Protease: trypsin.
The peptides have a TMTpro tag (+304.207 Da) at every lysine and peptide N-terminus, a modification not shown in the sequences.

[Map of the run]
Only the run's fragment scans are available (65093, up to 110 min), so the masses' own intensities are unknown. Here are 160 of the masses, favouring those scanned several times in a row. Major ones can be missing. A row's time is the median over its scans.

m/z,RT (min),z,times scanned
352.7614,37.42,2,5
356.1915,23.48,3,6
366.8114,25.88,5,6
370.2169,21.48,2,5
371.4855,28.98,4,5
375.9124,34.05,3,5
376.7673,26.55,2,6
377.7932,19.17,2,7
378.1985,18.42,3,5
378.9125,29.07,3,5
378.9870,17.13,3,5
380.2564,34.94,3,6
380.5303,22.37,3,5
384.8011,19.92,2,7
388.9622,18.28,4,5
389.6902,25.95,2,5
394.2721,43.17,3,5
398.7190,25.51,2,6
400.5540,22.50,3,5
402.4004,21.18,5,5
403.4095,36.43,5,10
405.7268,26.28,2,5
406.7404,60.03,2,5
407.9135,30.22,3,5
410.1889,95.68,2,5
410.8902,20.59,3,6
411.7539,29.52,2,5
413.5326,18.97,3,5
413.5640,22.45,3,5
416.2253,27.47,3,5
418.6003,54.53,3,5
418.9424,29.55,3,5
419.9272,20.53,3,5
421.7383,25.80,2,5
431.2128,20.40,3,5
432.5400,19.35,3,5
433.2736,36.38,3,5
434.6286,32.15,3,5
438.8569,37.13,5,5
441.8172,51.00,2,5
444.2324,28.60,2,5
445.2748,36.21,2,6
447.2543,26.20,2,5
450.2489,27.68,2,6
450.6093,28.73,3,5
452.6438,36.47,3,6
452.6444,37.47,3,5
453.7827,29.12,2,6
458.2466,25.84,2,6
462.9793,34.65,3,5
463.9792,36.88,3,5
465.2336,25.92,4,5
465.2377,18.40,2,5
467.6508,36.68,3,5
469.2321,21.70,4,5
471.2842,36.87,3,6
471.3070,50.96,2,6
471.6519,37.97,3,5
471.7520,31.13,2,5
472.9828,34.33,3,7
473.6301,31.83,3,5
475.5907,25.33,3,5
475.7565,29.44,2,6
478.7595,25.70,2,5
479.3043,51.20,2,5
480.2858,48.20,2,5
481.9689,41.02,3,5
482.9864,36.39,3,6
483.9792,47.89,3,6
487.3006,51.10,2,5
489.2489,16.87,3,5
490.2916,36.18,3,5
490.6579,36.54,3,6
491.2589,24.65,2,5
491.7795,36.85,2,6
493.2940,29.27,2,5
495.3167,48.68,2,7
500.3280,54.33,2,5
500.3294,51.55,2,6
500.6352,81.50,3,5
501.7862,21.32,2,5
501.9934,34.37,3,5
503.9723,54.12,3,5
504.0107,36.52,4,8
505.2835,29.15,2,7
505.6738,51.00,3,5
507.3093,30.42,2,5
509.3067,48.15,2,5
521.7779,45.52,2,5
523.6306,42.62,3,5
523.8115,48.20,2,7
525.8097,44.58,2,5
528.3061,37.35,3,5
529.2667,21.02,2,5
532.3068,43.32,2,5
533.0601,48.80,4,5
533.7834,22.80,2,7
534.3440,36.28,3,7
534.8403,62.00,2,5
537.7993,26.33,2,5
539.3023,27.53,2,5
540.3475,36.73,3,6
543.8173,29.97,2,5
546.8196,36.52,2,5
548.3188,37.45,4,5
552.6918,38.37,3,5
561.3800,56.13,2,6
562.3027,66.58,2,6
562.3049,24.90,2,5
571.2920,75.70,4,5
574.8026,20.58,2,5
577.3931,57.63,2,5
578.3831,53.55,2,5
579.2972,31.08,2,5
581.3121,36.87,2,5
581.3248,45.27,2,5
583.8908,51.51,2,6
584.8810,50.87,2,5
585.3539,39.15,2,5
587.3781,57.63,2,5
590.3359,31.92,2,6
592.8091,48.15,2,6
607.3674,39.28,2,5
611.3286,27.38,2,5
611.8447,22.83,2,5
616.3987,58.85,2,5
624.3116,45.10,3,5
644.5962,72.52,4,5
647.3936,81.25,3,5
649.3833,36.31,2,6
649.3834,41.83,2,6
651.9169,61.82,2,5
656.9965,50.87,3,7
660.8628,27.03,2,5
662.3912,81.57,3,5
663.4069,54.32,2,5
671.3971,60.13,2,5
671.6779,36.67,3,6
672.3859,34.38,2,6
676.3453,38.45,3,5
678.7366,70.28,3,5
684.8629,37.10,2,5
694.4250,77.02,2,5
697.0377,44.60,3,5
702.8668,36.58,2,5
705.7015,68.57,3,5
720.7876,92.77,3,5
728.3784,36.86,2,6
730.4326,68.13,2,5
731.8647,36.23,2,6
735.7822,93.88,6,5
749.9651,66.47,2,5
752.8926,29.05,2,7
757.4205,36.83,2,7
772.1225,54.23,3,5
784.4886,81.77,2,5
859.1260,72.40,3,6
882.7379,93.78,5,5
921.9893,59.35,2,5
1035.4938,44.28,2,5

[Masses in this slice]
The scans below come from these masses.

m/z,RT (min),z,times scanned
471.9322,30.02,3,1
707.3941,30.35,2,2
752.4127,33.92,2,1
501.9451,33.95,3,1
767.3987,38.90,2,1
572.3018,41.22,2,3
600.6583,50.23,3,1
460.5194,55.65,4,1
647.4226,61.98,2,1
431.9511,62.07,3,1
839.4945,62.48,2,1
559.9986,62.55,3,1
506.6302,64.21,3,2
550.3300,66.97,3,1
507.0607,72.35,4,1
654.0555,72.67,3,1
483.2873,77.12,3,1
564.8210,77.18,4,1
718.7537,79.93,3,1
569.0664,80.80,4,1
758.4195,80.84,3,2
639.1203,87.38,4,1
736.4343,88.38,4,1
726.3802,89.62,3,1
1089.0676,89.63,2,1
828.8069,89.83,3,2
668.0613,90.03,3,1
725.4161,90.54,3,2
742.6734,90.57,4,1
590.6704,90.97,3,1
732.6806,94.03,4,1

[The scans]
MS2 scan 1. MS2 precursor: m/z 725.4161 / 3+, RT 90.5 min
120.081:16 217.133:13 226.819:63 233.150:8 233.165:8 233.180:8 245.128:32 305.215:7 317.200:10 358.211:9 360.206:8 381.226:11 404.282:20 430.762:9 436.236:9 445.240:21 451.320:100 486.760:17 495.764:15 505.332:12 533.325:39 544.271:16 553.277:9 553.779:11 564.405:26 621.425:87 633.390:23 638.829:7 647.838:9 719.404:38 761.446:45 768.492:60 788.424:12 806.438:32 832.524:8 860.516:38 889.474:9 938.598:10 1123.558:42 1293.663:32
Best hit: VEWSTTDLGIFGIK [99%]
Fragment assignments:
| m/z | ion |
|---|---|
| 451.320 | y1+ |
| 564.405 | y2+ |
| 621.425 | y3+ |
| 768.492 | y4+ |
| 938.598 | y6+ |
| 404.282 | b1+ |
| 533.325 | b2+ |
| 719.404 | b3+ |
| 806.438 | b4+ |
| 1123.558 | b7+ |
| 1293.663 | b9+ |
| 788.424 | b4-H2O+ |
| 889.474 | b5-H2O+ |
| 505.332 | a2+ |
| 120.081 | F immonium |
| 305.215 | tag ion |

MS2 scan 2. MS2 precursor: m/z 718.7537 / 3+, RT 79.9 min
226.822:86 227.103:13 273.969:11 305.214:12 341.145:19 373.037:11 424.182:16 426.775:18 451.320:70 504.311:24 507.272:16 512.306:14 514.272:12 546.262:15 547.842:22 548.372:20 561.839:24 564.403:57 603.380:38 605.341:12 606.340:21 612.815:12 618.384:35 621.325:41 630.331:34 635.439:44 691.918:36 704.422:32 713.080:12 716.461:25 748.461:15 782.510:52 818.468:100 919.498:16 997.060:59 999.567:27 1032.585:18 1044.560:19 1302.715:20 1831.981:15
Best hit: KDNGVLFLIAANDR [99%]
Fragment assignments:
| m/z | ion |
|---|---|
| 546.262 | y5+ |
| 919.498 | y8+ |
| 1032.585 | y9+ |
| 1302.715 | y12+ |
| 426.775 | b2++ |
| 512.306 | b4++ |
| 561.839 | b5++ |
| 618.384 | b6++ |
| 691.918 | b7++ |
| 748.461 | b8++ |
| 713.080 | precursor-NH3+++ |
| 305.214 | tag ion |

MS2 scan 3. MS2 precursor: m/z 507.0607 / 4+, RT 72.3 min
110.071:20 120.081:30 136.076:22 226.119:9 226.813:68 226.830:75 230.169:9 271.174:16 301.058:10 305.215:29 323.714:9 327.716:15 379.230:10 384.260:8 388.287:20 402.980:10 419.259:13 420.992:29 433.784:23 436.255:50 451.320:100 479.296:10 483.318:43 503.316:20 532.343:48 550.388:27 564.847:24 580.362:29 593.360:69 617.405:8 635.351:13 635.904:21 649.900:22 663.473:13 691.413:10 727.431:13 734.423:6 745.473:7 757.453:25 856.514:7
Best hit: EKVYGLFEK [98%]
Fragment assignments:
| m/z | ion |
|---|---|
| 451.320 | y1+ |
| 580.362 | y2+ |
| 727.431 | y3+ |
| 433.784 | b2++ |
| 483.318 | b3++ |
| 564.847 | b4++ |
| 593.360 | b5++ |
| 649.900 | b6++ |
| 120.081 | F immonium |
| 136.076 | Y immonium |
| 305.215 | tag ion |

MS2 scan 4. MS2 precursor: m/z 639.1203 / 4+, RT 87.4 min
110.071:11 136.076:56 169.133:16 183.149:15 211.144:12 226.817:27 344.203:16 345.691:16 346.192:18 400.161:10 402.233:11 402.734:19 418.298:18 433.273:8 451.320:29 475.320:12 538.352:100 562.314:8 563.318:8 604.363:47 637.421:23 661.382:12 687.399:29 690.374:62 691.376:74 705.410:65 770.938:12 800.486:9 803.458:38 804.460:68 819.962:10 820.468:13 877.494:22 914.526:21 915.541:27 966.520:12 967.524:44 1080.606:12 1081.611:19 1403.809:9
Best hit: LGETPILIFDHVNYVSK [99%]
Fragment assignments:
| m/z | ion |
|---|---|
| 451.320 | y1+ |
| 538.352 | y2+ |
| 637.421 | y3+ |
| 800.486 | y4+ |
| 914.526 | y5+ |
| 819.962 | y11++ |
| 418.298 | b1+ |
| 475.320 | b2+ |
| 604.363 | b3+ |
| 705.410 | b4+ |
| 915.541 | b6+ |
| 1403.809 | b10+ |
| 770.938 | b11++ |
| 820.468 | b12++ |
| 877.494 | b13++ |
| 687.399 | b4-H2O+ |
| 183.149 | internal-PI-CO |
| 211.144 | internal-PI |
| 400.161 | internal-FDH |
| 110.071 | H immonium |
| 136.076 | Y immonium |

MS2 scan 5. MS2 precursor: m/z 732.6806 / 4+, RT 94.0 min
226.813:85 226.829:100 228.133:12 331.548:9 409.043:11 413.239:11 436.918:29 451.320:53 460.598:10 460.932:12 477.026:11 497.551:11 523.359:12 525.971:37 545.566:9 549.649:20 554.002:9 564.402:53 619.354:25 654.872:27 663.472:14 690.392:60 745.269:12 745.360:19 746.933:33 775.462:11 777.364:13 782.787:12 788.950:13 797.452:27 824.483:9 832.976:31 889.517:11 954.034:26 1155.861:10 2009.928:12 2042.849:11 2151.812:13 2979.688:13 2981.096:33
Best hit: AGN(deam)KGAEAALTALEMINVLK [90%]
Fragment assignments:
| m/z | ion |
|---|---|
| 451.320 | y1+ |
| 564.402 | y2+ |
| 663.472 | y3+ |
| 619.354 | b7++ |
| 654.872 | b8++ |
| 690.392 | b9++ |
| 746.933 | b10++ |
| 797.452 | b11++ |
| 832.976 | b12++ |
| 889.517 | b13++ |
| 954.034 | b14++ |
| 788.950 | b11-NH3++ |
| 228.133 | internal-IN |

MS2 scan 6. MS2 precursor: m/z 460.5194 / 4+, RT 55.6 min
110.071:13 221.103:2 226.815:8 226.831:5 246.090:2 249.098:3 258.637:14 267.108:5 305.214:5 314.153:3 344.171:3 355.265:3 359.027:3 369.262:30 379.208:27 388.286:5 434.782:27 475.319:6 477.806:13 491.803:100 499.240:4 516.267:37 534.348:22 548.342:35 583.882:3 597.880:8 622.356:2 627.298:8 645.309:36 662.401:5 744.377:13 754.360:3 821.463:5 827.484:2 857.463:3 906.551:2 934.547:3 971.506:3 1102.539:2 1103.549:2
Best hit: KMNLVEHGFR [99%]
Fragment assignments:
| m/z | ion |
|---|---|
| 379.208 | y3+ |
| 516.267 | y4+ |
| 258.637 | y4++ |
| 645.309 | y5+ |
| 744.377 | y6+ |
| 857.463 | y7+ |
| 971.506 | y8+ |
| 1102.539 | y9+ |
| 369.262 | b1++ |
| 434.782 | b2++ |
| 491.803 | b3++ |
| 548.342 | b4++ |
| 597.880 | b5++ |
| 662.401 | b6++ |
| 499.240 | y4-NH3+ |
| 627.298 | y5-H2O+ |
| 314.153 | y5-H2O++ |
| 246.090 | internal-MN |
| 249.098 | internal-EH-H2O |
| 267.108 | internal-EH |
| 110.071 | H immonium |
| 305.214 | tag ion |
| 1103.549 | y9+ M+1 |

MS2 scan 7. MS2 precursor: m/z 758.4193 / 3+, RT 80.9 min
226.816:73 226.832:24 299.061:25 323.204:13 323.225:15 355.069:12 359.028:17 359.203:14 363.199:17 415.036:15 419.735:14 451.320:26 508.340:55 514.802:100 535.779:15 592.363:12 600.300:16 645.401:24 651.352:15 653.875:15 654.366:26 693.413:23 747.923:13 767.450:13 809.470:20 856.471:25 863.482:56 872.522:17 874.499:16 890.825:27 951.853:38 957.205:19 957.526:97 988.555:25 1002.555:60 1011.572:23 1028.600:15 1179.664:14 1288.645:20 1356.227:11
Best hit: TSVTYMTEAILNHGK [98%]
Fragment assignments:
| m/z | ion |
|---|---|
| 451.320 | y1+ |
| 508.340 | y2+ |
| 645.401 | y3+ |
| 323.204 | y3++ |
| 872.522 | y5+ |
| 592.363 | b3+ |
| 693.413 | b4+ |
| 856.471 | b5+ |
| 1288.645 | b9+ |

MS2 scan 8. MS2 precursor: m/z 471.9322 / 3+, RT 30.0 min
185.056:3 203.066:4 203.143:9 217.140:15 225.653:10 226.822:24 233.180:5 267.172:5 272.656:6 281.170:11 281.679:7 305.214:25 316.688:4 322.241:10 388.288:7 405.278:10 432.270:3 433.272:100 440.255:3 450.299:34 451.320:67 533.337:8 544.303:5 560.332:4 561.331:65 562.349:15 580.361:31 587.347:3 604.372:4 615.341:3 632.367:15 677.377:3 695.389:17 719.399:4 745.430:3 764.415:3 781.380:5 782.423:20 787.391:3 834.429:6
Best hit: QQASDEK [99%]
Fragment assignments:
| m/z | ion |
|---|---|
| 451.320 | y1+ |
| 580.361 | y2+ |
| 695.389 | y3+ |
| 782.423 | y4+ |
| 433.272 | b1+ |
| 561.331 | b2+ |
| 632.367 | b3+ |
| 719.399 | b4+ |
| 834.429 | b5+ |
| 562.349 | y2-H2O+ |
| 281.679 | y2-H2O++ |
| 677.377 | y3-H2O+ |
| 764.415 | y4-H2O+ |
| 544.303 | b2-NH3+ |
| 615.341 | b3-NH3+ |
| 405.278 | a1+ |
| 533.337 | a2+ |
| 604.372 | a3+ |
| 185.056 | internal-SD-H2O |
| 203.066 | internal-SD |
| 305.214 | tag ion |

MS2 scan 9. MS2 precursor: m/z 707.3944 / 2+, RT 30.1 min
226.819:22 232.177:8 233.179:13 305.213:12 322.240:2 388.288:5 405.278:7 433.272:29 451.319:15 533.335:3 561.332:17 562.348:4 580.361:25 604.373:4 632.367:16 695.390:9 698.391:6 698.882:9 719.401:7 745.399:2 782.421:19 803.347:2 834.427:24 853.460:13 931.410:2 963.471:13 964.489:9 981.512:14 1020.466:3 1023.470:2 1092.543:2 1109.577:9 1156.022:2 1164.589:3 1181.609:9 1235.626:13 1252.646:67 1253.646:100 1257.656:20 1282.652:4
The same neutral mass as scan 8, at another charge and at about the same time. The peaks in common include that scan's b2+, b3+, b4+, b5+, y1+, y2+, y3+ and y4+.
Best hit: QQASDEK [99%]
Fragment assignments:
| m/z | ion |
|---|---|
| 451.319 | y1+ |
| 580.361 | y2+ |
| 695.390 | y3+ |
| 782.421 | y4+ |
| 853.460 | y5+ |
| 981.512 | y6+ |
| 433.272 | b1+ |
| 561.332 | b2+ |
| 632.367 | b3+ |
| 719.401 | b4+ |
| 834.427 | b5+ |
| 963.471 | b6+ |
| 562.348 | y2-H2O+ |
| 964.489 | y6-NH3+ |
| 405.278 | a1+ |
| 533.335 | a2+ |
| 604.373 | a3+ |
| 698.391 | precursor-H2O++ |
| 698.882 | precursor-NH3++ |
| 305.213 | tag ion |

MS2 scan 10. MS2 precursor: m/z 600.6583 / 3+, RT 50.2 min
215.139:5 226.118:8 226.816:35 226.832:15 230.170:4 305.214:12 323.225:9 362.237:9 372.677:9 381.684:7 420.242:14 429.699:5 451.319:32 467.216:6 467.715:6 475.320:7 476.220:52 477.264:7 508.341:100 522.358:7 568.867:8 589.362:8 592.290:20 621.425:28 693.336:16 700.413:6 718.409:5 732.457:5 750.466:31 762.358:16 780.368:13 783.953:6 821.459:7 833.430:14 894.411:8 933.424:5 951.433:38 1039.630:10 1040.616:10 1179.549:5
Best hit: N(deam)GDTSNGVELGK [99%]
Fragment assignments:
| m/z | ion |
|---|---|
| 451.319 | y1+ |
| 508.341 | y2+ |
| 621.425 | y3+ |
| 750.466 | y4+ |
| 420.242 | b1+ |
| 477.264 | b2+ |
| 592.290 | b3+ |
| 693.336 | b4+ |
| 780.368 | b5+ |
| 894.411 | b6+ |
| 951.433 | b7+ |
| 1179.549 | b9+ |
| 732.457 | y4-H2O+ |
| 762.358 | b5-H2O+ |
| 933.424 | b7-H2O+ |
| 305.214 | tag ion |

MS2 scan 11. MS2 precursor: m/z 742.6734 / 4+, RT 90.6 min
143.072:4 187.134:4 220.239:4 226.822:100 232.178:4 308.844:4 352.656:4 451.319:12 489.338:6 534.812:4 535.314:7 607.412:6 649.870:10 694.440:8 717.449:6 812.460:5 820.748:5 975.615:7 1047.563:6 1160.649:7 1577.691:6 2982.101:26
Best hit: AIIDSADGLPM(ox)VVYNIPALSGVK [90%]
Fragment assignments:
| m/z | ion |
|---|---|
| 451.319 | y1+ |
| 607.412 | y3+ |
| 694.440 | y4+ |
| 975.615 | y7+ |
| 489.338 | b2+ |
| 717.449 | b4+ |
| 1047.563 | b8+ |
| 1160.649 | b9+ |

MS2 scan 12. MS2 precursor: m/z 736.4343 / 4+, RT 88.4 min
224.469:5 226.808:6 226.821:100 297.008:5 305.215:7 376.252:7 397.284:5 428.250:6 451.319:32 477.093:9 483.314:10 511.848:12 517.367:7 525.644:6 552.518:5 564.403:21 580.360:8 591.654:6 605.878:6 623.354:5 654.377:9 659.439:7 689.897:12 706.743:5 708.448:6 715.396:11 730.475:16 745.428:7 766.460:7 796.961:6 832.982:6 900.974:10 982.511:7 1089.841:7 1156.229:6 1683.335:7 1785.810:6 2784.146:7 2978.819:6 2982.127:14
Best hit: AGNKGAEAALTALEM(ox)INVLK [90%]
Fragment assignments:
| m/z | ion |
|---|---|
| 451.319 | y1+ |
| 564.403 | y2+ |
| 376.252 | b1+ |
| 654.377 | b8++ |
| 689.897 | b9++ |
| 796.961 | b11++ |
| 305.215 | tag ion |

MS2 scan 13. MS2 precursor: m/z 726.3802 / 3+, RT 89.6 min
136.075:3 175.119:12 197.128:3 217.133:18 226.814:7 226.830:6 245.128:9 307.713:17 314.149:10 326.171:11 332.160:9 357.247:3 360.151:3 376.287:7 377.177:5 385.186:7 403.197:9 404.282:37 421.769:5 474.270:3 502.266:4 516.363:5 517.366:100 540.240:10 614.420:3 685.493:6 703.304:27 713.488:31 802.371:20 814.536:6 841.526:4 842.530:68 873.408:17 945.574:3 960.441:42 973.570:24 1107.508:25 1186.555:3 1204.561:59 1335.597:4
Best hit: VLPVEMPFSAVYYSDR [99%]
Fragment assignments:
| m/z | ion |
|---|---|
| 175.119 | y1+ |
| 377.177 | y3+ |
| 540.240 | y4+ |
| 703.304 | y5+ |
| 802.371 | y6+ |
| 873.408 | y7+ |
| 960.441 | y8+ |
| 1107.508 | y9+ |
| 1204.561 | y10+ |
| 1335.597 | y11+ |
| 404.282 | b1+ |
| 517.366 | b2+ |
| 614.420 | b3+ |
| 713.488 | b4+ |
| 842.530 | b5+ |
| 973.570 | b6+ |
| 360.151 | y3-NH3+ |
| 1186.555 | y10-H2O+ |
| 376.287 | a1+ |
| 685.493 | a4+ |
| 814.536 | a5+ |
| 945.574 | a6+ |
| 197.128 | internal-PV |
| 217.133 | internal-PF-CO |
| 245.128 | internal-PF |
| 314.149 | internal-PFS-H2O |
| 326.171 | internal-PVE |
| 332.160 | internal-PFS |
| 403.197 | internal-PFSA |
| 502.266 | internal-PFSAV |
| 136.075 | Y immonium |

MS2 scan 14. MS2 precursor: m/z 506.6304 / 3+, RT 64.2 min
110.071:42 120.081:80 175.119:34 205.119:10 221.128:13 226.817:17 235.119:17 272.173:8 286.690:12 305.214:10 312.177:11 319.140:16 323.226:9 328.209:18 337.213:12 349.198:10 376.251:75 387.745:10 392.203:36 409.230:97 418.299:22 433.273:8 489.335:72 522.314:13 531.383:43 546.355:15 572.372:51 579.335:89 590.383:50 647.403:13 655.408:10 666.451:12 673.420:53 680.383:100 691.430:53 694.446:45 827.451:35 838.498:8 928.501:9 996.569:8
Best hit: ALTTFTGLPHR [99%]
Fragment assignments:
| m/z | ion |
|---|---|
| 175.119 | y1+ |
| 312.177 | y2+ |
| 409.230 | y3+ |
| 205.119 | y3++ |
| 522.314 | y4+ |
| 579.335 | y5+ |
| 680.383 | y6+ |
| 827.451 | y7+ |
| 928.501 | y8+ |
| 376.251 | b1+ |
| 489.335 | b2+ |
| 590.383 | b3+ |
| 691.430 | b4+ |
| 838.498 | b5+ |
| 996.569 | b7+ |
| 392.203 | y3-NH3+ |
| 572.372 | b3-H2O+ |
| 673.420 | b4-H2O+ |
| 235.119 | internal-PH |
| 110.071 | H immonium |
| 120.081 | F immonium |
| 305.214 | tag ion |

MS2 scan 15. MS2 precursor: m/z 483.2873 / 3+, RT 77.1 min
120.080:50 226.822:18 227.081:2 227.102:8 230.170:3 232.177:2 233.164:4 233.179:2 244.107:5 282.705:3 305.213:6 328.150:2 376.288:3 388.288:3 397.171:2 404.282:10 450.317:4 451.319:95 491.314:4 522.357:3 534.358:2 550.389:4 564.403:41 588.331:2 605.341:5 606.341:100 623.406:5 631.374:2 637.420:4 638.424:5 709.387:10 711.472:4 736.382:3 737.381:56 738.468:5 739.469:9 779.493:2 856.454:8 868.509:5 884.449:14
Best hit: VSDMFLK [98%]
Fragment assignments:
| m/z | ion |
|---|---|
| 451.319 | y1+ |
| 564.403 | y2+ |
| 282.705 | y2++ |
| 711.472 | y3+ |
| 404.282 | b1+ |
| 491.314 | b2+ |
| 606.341 | b3+ |
| 737.381 | b4+ |
| 884.449 | b5+ |
| 588.331 | b3-H2O+ |
| 376.288 | a1+ |
| 709.387 | a4+ |
| 856.454 | a5+ |
| 120.080 | F immonium |
| 305.213 | tag ion |

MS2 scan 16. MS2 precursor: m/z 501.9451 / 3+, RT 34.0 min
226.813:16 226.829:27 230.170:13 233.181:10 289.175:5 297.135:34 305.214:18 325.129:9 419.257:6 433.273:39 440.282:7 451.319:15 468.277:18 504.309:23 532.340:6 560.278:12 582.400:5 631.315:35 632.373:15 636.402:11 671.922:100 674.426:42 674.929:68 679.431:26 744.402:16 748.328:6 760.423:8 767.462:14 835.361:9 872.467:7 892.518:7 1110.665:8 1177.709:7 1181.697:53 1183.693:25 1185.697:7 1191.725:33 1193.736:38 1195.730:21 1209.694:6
Best hit: QAQQLAEQQR [99%]
Fragment assignments:
| m/z | ion |
|---|---|
| 560.278 | y4+ |
| 631.315 | y5+ |
| 744.402 | y6+ |
| 872.467 | y7+ |
| 433.273 | b1+ |
| 504.309 | b2+ |
| 632.373 | b3+ |
| 760.423 | b4+ |
| 305.214 | tag ion |

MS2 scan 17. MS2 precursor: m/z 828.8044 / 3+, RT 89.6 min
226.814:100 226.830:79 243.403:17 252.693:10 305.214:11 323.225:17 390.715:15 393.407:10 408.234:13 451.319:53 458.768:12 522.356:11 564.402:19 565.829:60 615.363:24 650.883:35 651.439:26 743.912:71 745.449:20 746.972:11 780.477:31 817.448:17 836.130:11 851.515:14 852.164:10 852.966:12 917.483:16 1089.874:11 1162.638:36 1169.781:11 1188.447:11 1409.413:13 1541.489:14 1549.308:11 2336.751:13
Best hit: KMFDVAADFAESLK [99%]
Fragment assignments:
| m/z | ion |
|---|---|
| 451.319 | y1+ |
| 564.402 | y2+ |
| 651.439 | y3+ |
| 780.477 | y4+ |
| 851.515 | y5+ |
| 565.829 | b4++ |
| 615.363 | b5++ |
| 650.883 | b6++ |
| 743.912 | b8++ |
| 817.448 | b9++ |
| 852.966 | b10++ |
| 917.483 | b11++ |
| 305.214 | tag ion |

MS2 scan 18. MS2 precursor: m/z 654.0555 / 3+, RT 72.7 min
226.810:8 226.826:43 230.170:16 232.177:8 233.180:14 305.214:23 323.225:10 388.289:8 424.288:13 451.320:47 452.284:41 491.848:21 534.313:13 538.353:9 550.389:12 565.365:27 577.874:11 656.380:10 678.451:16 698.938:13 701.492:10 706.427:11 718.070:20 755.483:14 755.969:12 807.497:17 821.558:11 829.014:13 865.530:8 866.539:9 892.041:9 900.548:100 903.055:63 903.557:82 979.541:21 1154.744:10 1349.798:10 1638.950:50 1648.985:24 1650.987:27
Best hit: IIGIHGGDPLMTK [40%]; or none of these [60%]
Fragment assignments:
| m/z | ion |
|---|---|
| 451.320 | y1+ |
| 701.492 | b4+ |
| 534.313 | b8++ |
| 305.214 | tag ion |
Probably co-isolated: FLLEGDKVK, 3+, precursor 654.41. Ions: y2+ 550.389, b2+ 565.365, b3+ 678.451, b4+ 807.497, b6+ 979.541, y5+ 1154.744

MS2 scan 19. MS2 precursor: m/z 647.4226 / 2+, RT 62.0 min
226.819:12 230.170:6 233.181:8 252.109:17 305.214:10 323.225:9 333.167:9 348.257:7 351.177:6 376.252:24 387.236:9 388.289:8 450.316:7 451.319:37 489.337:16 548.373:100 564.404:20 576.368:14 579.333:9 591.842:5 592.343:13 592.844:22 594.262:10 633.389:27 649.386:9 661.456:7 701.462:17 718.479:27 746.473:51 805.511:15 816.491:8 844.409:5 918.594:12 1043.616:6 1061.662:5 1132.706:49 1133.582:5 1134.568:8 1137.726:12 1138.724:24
Best hit: ALSGLPK [99%]
Fragment assignments:
| m/z | ion |
|---|---|
| 451.319 | y1+ |
| 548.373 | y2+ |
| 661.456 | y3+ |
| 718.479 | y4+ |
| 805.511 | y5+ |
| 918.594 | y6+ |
| 376.252 | b1+ |
| 489.337 | b2+ |
| 576.368 | b3+ |
| 633.389 | b4+ |
| 746.473 | b5+ |
| 348.257 | a1+ |
| 305.214 | tag ion |

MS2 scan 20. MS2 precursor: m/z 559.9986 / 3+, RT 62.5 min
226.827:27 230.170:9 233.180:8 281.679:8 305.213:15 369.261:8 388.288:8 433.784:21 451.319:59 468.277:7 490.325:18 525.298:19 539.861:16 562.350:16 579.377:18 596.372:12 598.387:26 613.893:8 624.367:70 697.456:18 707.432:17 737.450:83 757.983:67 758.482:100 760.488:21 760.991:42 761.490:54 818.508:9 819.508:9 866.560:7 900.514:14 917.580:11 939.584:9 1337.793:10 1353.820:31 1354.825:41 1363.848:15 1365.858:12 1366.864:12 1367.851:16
Best hit: YGVIYAGAQK [99%]
Fragment assignments:
| m/z | ion |
|---|---|
| 451.319 | y1+ |
| 579.377 | y2+ |
| 707.432 | y4+ |
| 468.277 | b1+ |
| 525.298 | b2+ |
| 624.367 | b3+ |
| 737.450 | b4+ |
| 900.514 | b5+ |
| 562.350 | y2-NH3+ |
| 281.679 | y2-NH3++ |
| 596.372 | a3+ |
| 305.213 | tag ion |

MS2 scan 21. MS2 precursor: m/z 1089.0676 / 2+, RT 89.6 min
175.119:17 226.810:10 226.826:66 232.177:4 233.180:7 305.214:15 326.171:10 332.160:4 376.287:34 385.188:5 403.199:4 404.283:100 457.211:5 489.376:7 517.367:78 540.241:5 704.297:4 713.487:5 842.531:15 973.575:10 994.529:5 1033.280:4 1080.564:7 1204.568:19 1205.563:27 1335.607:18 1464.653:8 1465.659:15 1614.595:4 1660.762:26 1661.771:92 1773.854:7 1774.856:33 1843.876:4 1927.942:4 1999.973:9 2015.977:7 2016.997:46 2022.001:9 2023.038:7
Same neutral mass as scan 13, at another charge and at about the same time. The peaks in common include that scan's b2+, b4+, b5+, b6+, y1+, y4+, y10+ and y11+.
Best hit: VLPVEMPFSAVYYSDR [90%]
Fragment assignments:
| m/z | ion |
|---|---|
| 175.119 | y1+ |
| 540.241 | y4+ |
| 1204.568 | y10+ |
| 1335.607 | y11+ |
| 1464.653 | y12+ |
| 1660.762 | y14+ |
| 1773.854 | y15+ |
| 404.283 | b1+ |
| 517.367 | b2+ |
| 713.487 | b4+ |
| 842.531 | b5+ |
| 973.575 | b6+ |
| 376.287 | a1+ |
| 489.376 | a2+ |
| 1080.564 | precursor-NH3++ |
| 326.171 | internal-PVE |
| 332.160 | internal-PFS |
| 403.199 | internal-PFSA |
| 457.211 | internal-PVEM |
| 305.214 | tag ion |
| 1205.563 | y10+ M+1 |

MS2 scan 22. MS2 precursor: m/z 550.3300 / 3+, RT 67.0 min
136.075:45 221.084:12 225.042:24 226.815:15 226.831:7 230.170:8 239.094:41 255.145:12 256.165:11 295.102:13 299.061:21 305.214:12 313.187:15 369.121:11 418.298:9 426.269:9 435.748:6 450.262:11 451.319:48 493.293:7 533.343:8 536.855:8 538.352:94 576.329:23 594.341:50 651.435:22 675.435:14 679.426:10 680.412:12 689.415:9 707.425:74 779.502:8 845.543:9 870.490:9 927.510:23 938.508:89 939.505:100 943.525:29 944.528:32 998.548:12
Best hit: STTLYGALSK [99%]
Fragment assignments:
| m/z | ion |
|---|---|
| 451.319 | y1+ |
| 538.352 | y2+ |
| 651.435 | y3+ |
| 493.293 | b2+ |
| 594.341 | b3+ |
| 707.425 | b4+ |
| 870.490 | b5+ |
| 927.510 | b6+ |
| 998.548 | b7+ |
| 576.329 | b3-H2O+ |
| 689.415 | b4-H2O+ |
| 679.426 | a4+ |
| 136.075 | Y immonium |
| 305.214 | tag ion |

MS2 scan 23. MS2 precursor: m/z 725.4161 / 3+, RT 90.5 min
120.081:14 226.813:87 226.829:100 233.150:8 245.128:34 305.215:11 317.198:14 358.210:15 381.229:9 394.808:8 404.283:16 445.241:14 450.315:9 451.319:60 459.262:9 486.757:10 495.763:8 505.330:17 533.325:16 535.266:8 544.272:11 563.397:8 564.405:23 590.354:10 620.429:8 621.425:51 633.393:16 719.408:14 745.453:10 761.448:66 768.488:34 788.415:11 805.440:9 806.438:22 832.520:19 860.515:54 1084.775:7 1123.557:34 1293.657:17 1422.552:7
The same precursor as scan 1 and at about the same time. Recurring here: that scan's b3+, b4+, b7+, b9+, y1+, y2+, y3+ and y4+.
Best hit: VEWSTTDLGIFGIK [99%]
Fragment assignments:
| m/z | ion |
|---|---|
| 451.319 | y1+ |
| 564.405 | y2+ |
| 621.425 | y3+ |
| 768.488 | y4+ |
| 404.283 | b1+ |
| 533.325 | b2+ |
| 719.408 | b3+ |
| 806.438 | b4+ |
| 1123.557 | b7+ |
| 1293.657 | b9+ |
| 788.415 | b4-H2O+ |
| 505.330 | a2+ |
| 120.081 | F immonium |
| 305.215 | tag ion |

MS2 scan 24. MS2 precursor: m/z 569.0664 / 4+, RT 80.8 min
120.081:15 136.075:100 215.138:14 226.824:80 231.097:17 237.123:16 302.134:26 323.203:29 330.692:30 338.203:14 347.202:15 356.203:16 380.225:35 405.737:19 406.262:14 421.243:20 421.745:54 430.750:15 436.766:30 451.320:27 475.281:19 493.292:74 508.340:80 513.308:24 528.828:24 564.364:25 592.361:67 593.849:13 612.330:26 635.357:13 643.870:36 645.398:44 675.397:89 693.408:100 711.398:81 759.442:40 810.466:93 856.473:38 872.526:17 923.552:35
The same neutral mass as scan 7, at another charge and at about the same time. The peaks in common include that scan's b3+, b4+, b5+, y1+, y2+, y3+, y3++ and y5+.
Best hit: TSVTYMTEAILNHGK [99%]
Fragment assignments:
| m/z | ion |
|---|---|
| 451.320 | y1+ |
| 508.340 | y2+ |
| 645.398 | y3+ |
| 323.203 | y3++ |
| 759.442 | y4+ |
| 380.225 | y4++ |
| 872.526 | y5+ |
| 436.766 | y5++ |
| 528.828 | y7++ |
| 643.870 | y9++ |
| 406.262 | b1+ |
| 493.292 | b2+ |
| 592.361 | b3+ |
| 693.408 | b4+ |
| 856.473 | b5+ |
| 635.357 | y9-NH3++ |
| 475.281 | b2-H2O+ |
| 675.397 | b4-H2O+ |
| 564.364 | a3+ |
| 231.097 | internal-TE |
| 302.134 | internal-TEA |
| 136.075 | Y immonium |

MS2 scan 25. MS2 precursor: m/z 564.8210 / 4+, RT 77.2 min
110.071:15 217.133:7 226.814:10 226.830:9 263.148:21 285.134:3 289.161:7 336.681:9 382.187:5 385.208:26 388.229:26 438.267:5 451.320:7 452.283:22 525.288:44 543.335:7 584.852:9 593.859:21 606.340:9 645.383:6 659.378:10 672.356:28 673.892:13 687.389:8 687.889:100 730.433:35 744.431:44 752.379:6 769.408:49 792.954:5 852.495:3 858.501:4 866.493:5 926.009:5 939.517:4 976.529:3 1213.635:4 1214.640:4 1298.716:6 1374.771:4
Best hit: TAELRPLTMGLPFHVNR [99%]
Fragment assignments:
| m/z | ion |
|---|---|
| 289.161 | y2+ |
| 388.229 | y3+ |
| 525.288 | y4+ |
| 263.148 | y4++ |
| 672.356 | y5+ |
| 336.681 | y5++ |
| 769.408 | y6+ |
| 385.208 | y6++ |
| 939.517 | y8+ |
| 926.009 | y16++ |
| 606.340 | b3+ |
| 438.267 | b5++ |
| 543.335 | b7++ |
| 593.859 | b8++ |
| 659.378 | b9++ |
| 1374.771 | b10+ |
| 687.889 | b10++ |
| 744.431 | b11++ |
| 792.954 | b12++ |
| 866.493 | b13++ |
| 752.379 | y6-NH3+ |
| 858.501 | b5-NH3+ |
| 584.852 | b8-H2O++ |
| 285.134 | internal-FH |
| 382.187 | internal-PFH |
| 110.071 | H immonium |

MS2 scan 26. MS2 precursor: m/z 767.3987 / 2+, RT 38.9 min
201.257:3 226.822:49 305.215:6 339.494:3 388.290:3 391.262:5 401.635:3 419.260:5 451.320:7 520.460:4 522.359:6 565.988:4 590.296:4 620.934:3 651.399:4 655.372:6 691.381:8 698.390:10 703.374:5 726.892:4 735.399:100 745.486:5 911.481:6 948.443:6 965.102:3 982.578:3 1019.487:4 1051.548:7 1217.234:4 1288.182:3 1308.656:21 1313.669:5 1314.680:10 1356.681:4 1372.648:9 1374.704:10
Best hit: NGM(ox)MEEAK [80%]; or NGMM(ox)EEAK [5%]
Same sequence; the site is what is uncertain.
Fragment assignments (first sequence):
| m/z | ion |
|---|---|
| 451.320 | y1+ |
| 522.359 | y2+ |
| 651.399 | y3+ |
| 911.481 | y5+ |
| 419.260 | b1+ |
| 1051.548 | y7-CH4SO+ |
| 948.443 | b6-CH4SO+ |
| 391.262 | a1+ |
| 735.399 | precursor-CH4SO++ |
| 305.215 | tag ion |

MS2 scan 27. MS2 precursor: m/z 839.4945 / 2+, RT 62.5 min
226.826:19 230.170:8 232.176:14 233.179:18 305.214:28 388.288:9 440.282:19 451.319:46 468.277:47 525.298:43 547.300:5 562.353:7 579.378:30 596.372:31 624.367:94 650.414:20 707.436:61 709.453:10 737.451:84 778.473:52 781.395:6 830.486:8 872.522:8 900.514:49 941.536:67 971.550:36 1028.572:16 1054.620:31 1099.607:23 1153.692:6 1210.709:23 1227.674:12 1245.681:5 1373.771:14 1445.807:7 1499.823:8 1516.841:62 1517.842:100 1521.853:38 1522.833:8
The same neutral mass as scan 20, at another charge and at about the same time. Shared peaks include scan 20's b1+, b2+, b3+, b4+, b5+, y1+, y2+ and y4+.
Best hit: YGVIYAGAQK [99%]
Fragment assignments:
| m/z | ion |
|---|---|
| 451.319 | y1+ |
| 579.378 | y2+ |
| 650.414 | y3+ |
| 707.436 | y4+ |
| 778.473 | y5+ |
| 941.536 | y6+ |
| 1054.620 | y7+ |
| 1153.692 | y8+ |
| 1210.709 | y9+ |
| 468.277 | b1+ |
| 525.298 | b2+ |
| 624.367 | b3+ |
| 737.451 | b4+ |
| 900.514 | b5+ |
| 971.550 | b6+ |
| 1028.572 | b7+ |
| 1099.607 | b8+ |
| 1227.674 | b9+ |
| 562.353 | y2-NH3+ |
| 440.282 | a1+ |
| 596.372 | a3+ |
| 709.453 | a4+ |
| 872.522 | a5+ |
| 830.486 | precursor-H2O++ |
| 305.214 | tag ion |

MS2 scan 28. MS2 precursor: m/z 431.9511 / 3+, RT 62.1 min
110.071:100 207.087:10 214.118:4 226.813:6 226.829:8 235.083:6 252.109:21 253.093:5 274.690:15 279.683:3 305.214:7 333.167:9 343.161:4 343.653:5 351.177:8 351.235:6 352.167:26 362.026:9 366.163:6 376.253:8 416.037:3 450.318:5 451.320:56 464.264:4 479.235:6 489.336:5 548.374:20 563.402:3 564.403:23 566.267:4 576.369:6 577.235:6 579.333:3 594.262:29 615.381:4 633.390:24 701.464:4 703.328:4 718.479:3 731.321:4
The same neutral mass as scan 19, at another charge and at about the same time. Shared peaks include that scan's b1+, b2+, b3+, b4+, y1+, y2+ and y4+.
Best hit: ALSGLPK [99%]
Fragment assignments:
| m/z | ion |
|---|---|
| 451.320 | y1+ |
| 548.374 | y2+ |
| 274.690 | y2++ |
| 718.479 | y4+ |
| 376.253 | b1+ |
| 489.336 | b2+ |
| 576.369 | b3+ |
| 633.390 | b4+ |
| 615.381 | b4-H2O+ |
| 305.214 | tag ion |

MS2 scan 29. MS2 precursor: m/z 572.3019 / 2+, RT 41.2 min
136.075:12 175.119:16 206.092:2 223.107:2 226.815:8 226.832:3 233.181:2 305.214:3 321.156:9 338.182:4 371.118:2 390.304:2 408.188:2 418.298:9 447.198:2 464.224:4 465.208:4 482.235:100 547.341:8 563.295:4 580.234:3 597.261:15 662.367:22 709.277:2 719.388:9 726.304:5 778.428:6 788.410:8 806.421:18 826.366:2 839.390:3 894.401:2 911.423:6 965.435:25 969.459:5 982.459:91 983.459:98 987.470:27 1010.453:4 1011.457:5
Best hit: LEDGSYR [99%]
Fragment assignments:
| m/z | ion |
|---|---|
| 175.119 | y1+ |
| 338.182 | y2+ |
| 482.235 | y4+ |
| 597.261 | y5+ |
| 726.304 | y6+ |
| 418.298 | b1+ |
| 547.341 | b2+ |
| 662.367 | b3+ |
| 719.388 | b4+ |
| 806.421 | b5+ |
| 321.156 | y2-NH3+ |
| 408.188 | y3-NH3+ |
| 464.224 | y4-H2O+ |
| 465.208 | y4-NH3+ |
| 580.234 | y5-NH3+ |
| 709.277 | y6-NH3+ |
| 788.410 | b5-H2O+ |
| 390.304 | a1+ |
| 778.428 | a5+ |
| 563.295 | precursor-H2O++ |
| 136.075 | Y immonium |
| 305.214 | tag ion |

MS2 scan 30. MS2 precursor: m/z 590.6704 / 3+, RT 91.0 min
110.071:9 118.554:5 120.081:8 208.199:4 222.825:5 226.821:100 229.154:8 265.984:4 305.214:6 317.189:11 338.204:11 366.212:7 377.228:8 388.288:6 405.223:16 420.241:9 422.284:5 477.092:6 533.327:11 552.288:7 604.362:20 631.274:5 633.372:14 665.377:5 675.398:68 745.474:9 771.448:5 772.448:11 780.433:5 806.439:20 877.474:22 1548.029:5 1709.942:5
Best hit: DIAAMAIFPAVHPL [99%]
Fragment assignments:
| m/z | ion |
|---|---|
| 229.154 | y2+ |
| 366.212 | y3+ |
| 633.372 | y6+ |
| 317.189 | y6++ |
| 780.433 | y7+ |
| 420.241 | b1+ |
| 533.327 | b2+ |
| 604.362 | b3+ |
| 675.398 | b4+ |
| 806.439 | b5+ |
| 877.474 | b6+ |
| 405.223 | internal-PAVH |
| 110.071 | H immonium |
| 120.081 | F immonium |
| 305.214 | tag ion |

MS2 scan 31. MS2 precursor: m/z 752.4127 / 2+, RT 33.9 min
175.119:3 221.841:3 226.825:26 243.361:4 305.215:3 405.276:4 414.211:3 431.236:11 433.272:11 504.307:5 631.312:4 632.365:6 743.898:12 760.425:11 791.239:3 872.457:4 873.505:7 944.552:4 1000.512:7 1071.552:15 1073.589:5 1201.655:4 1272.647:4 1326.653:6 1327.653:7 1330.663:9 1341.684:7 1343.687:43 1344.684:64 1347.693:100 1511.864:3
Same neutral mass as scan 16, in a different charge state and at about the same time. Shared peaks include scan 16's b1+, b2+, b3+, b4+, y5+ and y7+.
Best hit: QAQQLAEQQR [99%]
Fragment assignments:
| m/z | ion |
|---|---|
| 175.119 | y1+ |
| 431.236 | y3+ |
| 631.312 | y5+ |
| 872.457 | y7+ |
| 1000.512 | y8+ |
| 1071.552 | y9+ |
| 433.272 | b1+ |
| 504.307 | b2+ |
| 632.365 | b3+ |
| 760.425 | b4+ |
| 873.505 | b5+ |
| 944.552 | b6+ |
| 1073.589 | b7+ |
| 1201.655 | b8+ |
| 414.211 | y3-NH3+ |
| 405.276 | a1+ |
| 743.898 | precursor-NH3++ |
| 305.215 | tag ion |

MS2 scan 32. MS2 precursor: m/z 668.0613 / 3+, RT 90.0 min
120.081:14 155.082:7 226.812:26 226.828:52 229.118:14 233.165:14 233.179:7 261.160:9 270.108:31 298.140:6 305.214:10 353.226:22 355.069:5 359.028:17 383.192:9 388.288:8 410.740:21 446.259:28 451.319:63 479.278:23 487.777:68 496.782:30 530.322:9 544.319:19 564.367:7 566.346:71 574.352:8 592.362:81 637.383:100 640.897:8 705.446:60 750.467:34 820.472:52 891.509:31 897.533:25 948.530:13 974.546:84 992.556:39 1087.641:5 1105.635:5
Best hit: SSILDATIFLADK [99%]
Fragment assignments:
| m/z | ion |
|---|---|
| 451.319 | y1+ |
| 566.346 | y2+ |
| 637.383 | y3+ |
| 750.467 | y4+ |
| 897.533 | y5+ |
| 479.278 | b2+ |
| 592.362 | b3+ |
| 705.446 | b4+ |
| 820.472 | b5+ |
| 891.509 | b6+ |
| 992.556 | b7+ |
| 1105.635 | b8+ |
| 574.352 | b3-H2O+ |
| 974.546 | b7-H2O+ |
| 564.367 | a3+ |
| 229.118 | internal-LD |
| 233.165 | internal-IF-CO |
| 261.160 | internal-IF |
| 120.081 | F immonium |
| 305.214 | tag ion |

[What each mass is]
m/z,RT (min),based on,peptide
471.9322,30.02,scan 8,QQASDEK
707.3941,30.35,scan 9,QQASDEK
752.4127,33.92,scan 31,QAQQLAEQQR
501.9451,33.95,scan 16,QAQQLAEQQR
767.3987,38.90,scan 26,NGM(ox)MEEAK (site uncertain)
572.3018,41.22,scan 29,LEDGSYR
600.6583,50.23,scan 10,N(deam)GDTSNGVELGK
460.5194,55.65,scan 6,KMNLVEHGFR
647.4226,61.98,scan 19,ALSGLPK
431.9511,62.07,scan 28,ALSGLPK
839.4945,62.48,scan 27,YGVIYAGAQK
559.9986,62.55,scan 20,YGVIYAGAQK
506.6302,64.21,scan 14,ALTTFTGLPHR
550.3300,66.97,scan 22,STTLYGALSK
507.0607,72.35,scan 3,EKVYGLFEK
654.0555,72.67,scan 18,IIGIHGGDPLMTK (only a guess)
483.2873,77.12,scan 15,VSDMFLK
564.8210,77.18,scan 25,TAELRPLTMGLPFHVNR
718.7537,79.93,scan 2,KDNGVLFLIAANDR
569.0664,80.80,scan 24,TSVTYMTEAILNHGK
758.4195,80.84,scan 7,TSVTYMTEAILNHGK
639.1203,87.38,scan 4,LGETPILIFDHVNYVSK
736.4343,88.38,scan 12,AGNKGAEAALTALEM(ox)INVLK
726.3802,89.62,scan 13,VLPVEMPFSAVYYSDR
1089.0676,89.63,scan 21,VLPVEMPFSAVYYSDR
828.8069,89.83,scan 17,KMFDVAADFAESLK
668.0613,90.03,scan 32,SSILDATIFLADK
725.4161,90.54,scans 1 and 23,VEWSTTDLGIFGIK
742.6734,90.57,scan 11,AIIDSADGLPM(ox)VVYNIPALSGVK
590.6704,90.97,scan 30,DIAAMAIFPAVHPL
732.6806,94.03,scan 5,AGN(deam)KGAEAALTALEMINVLK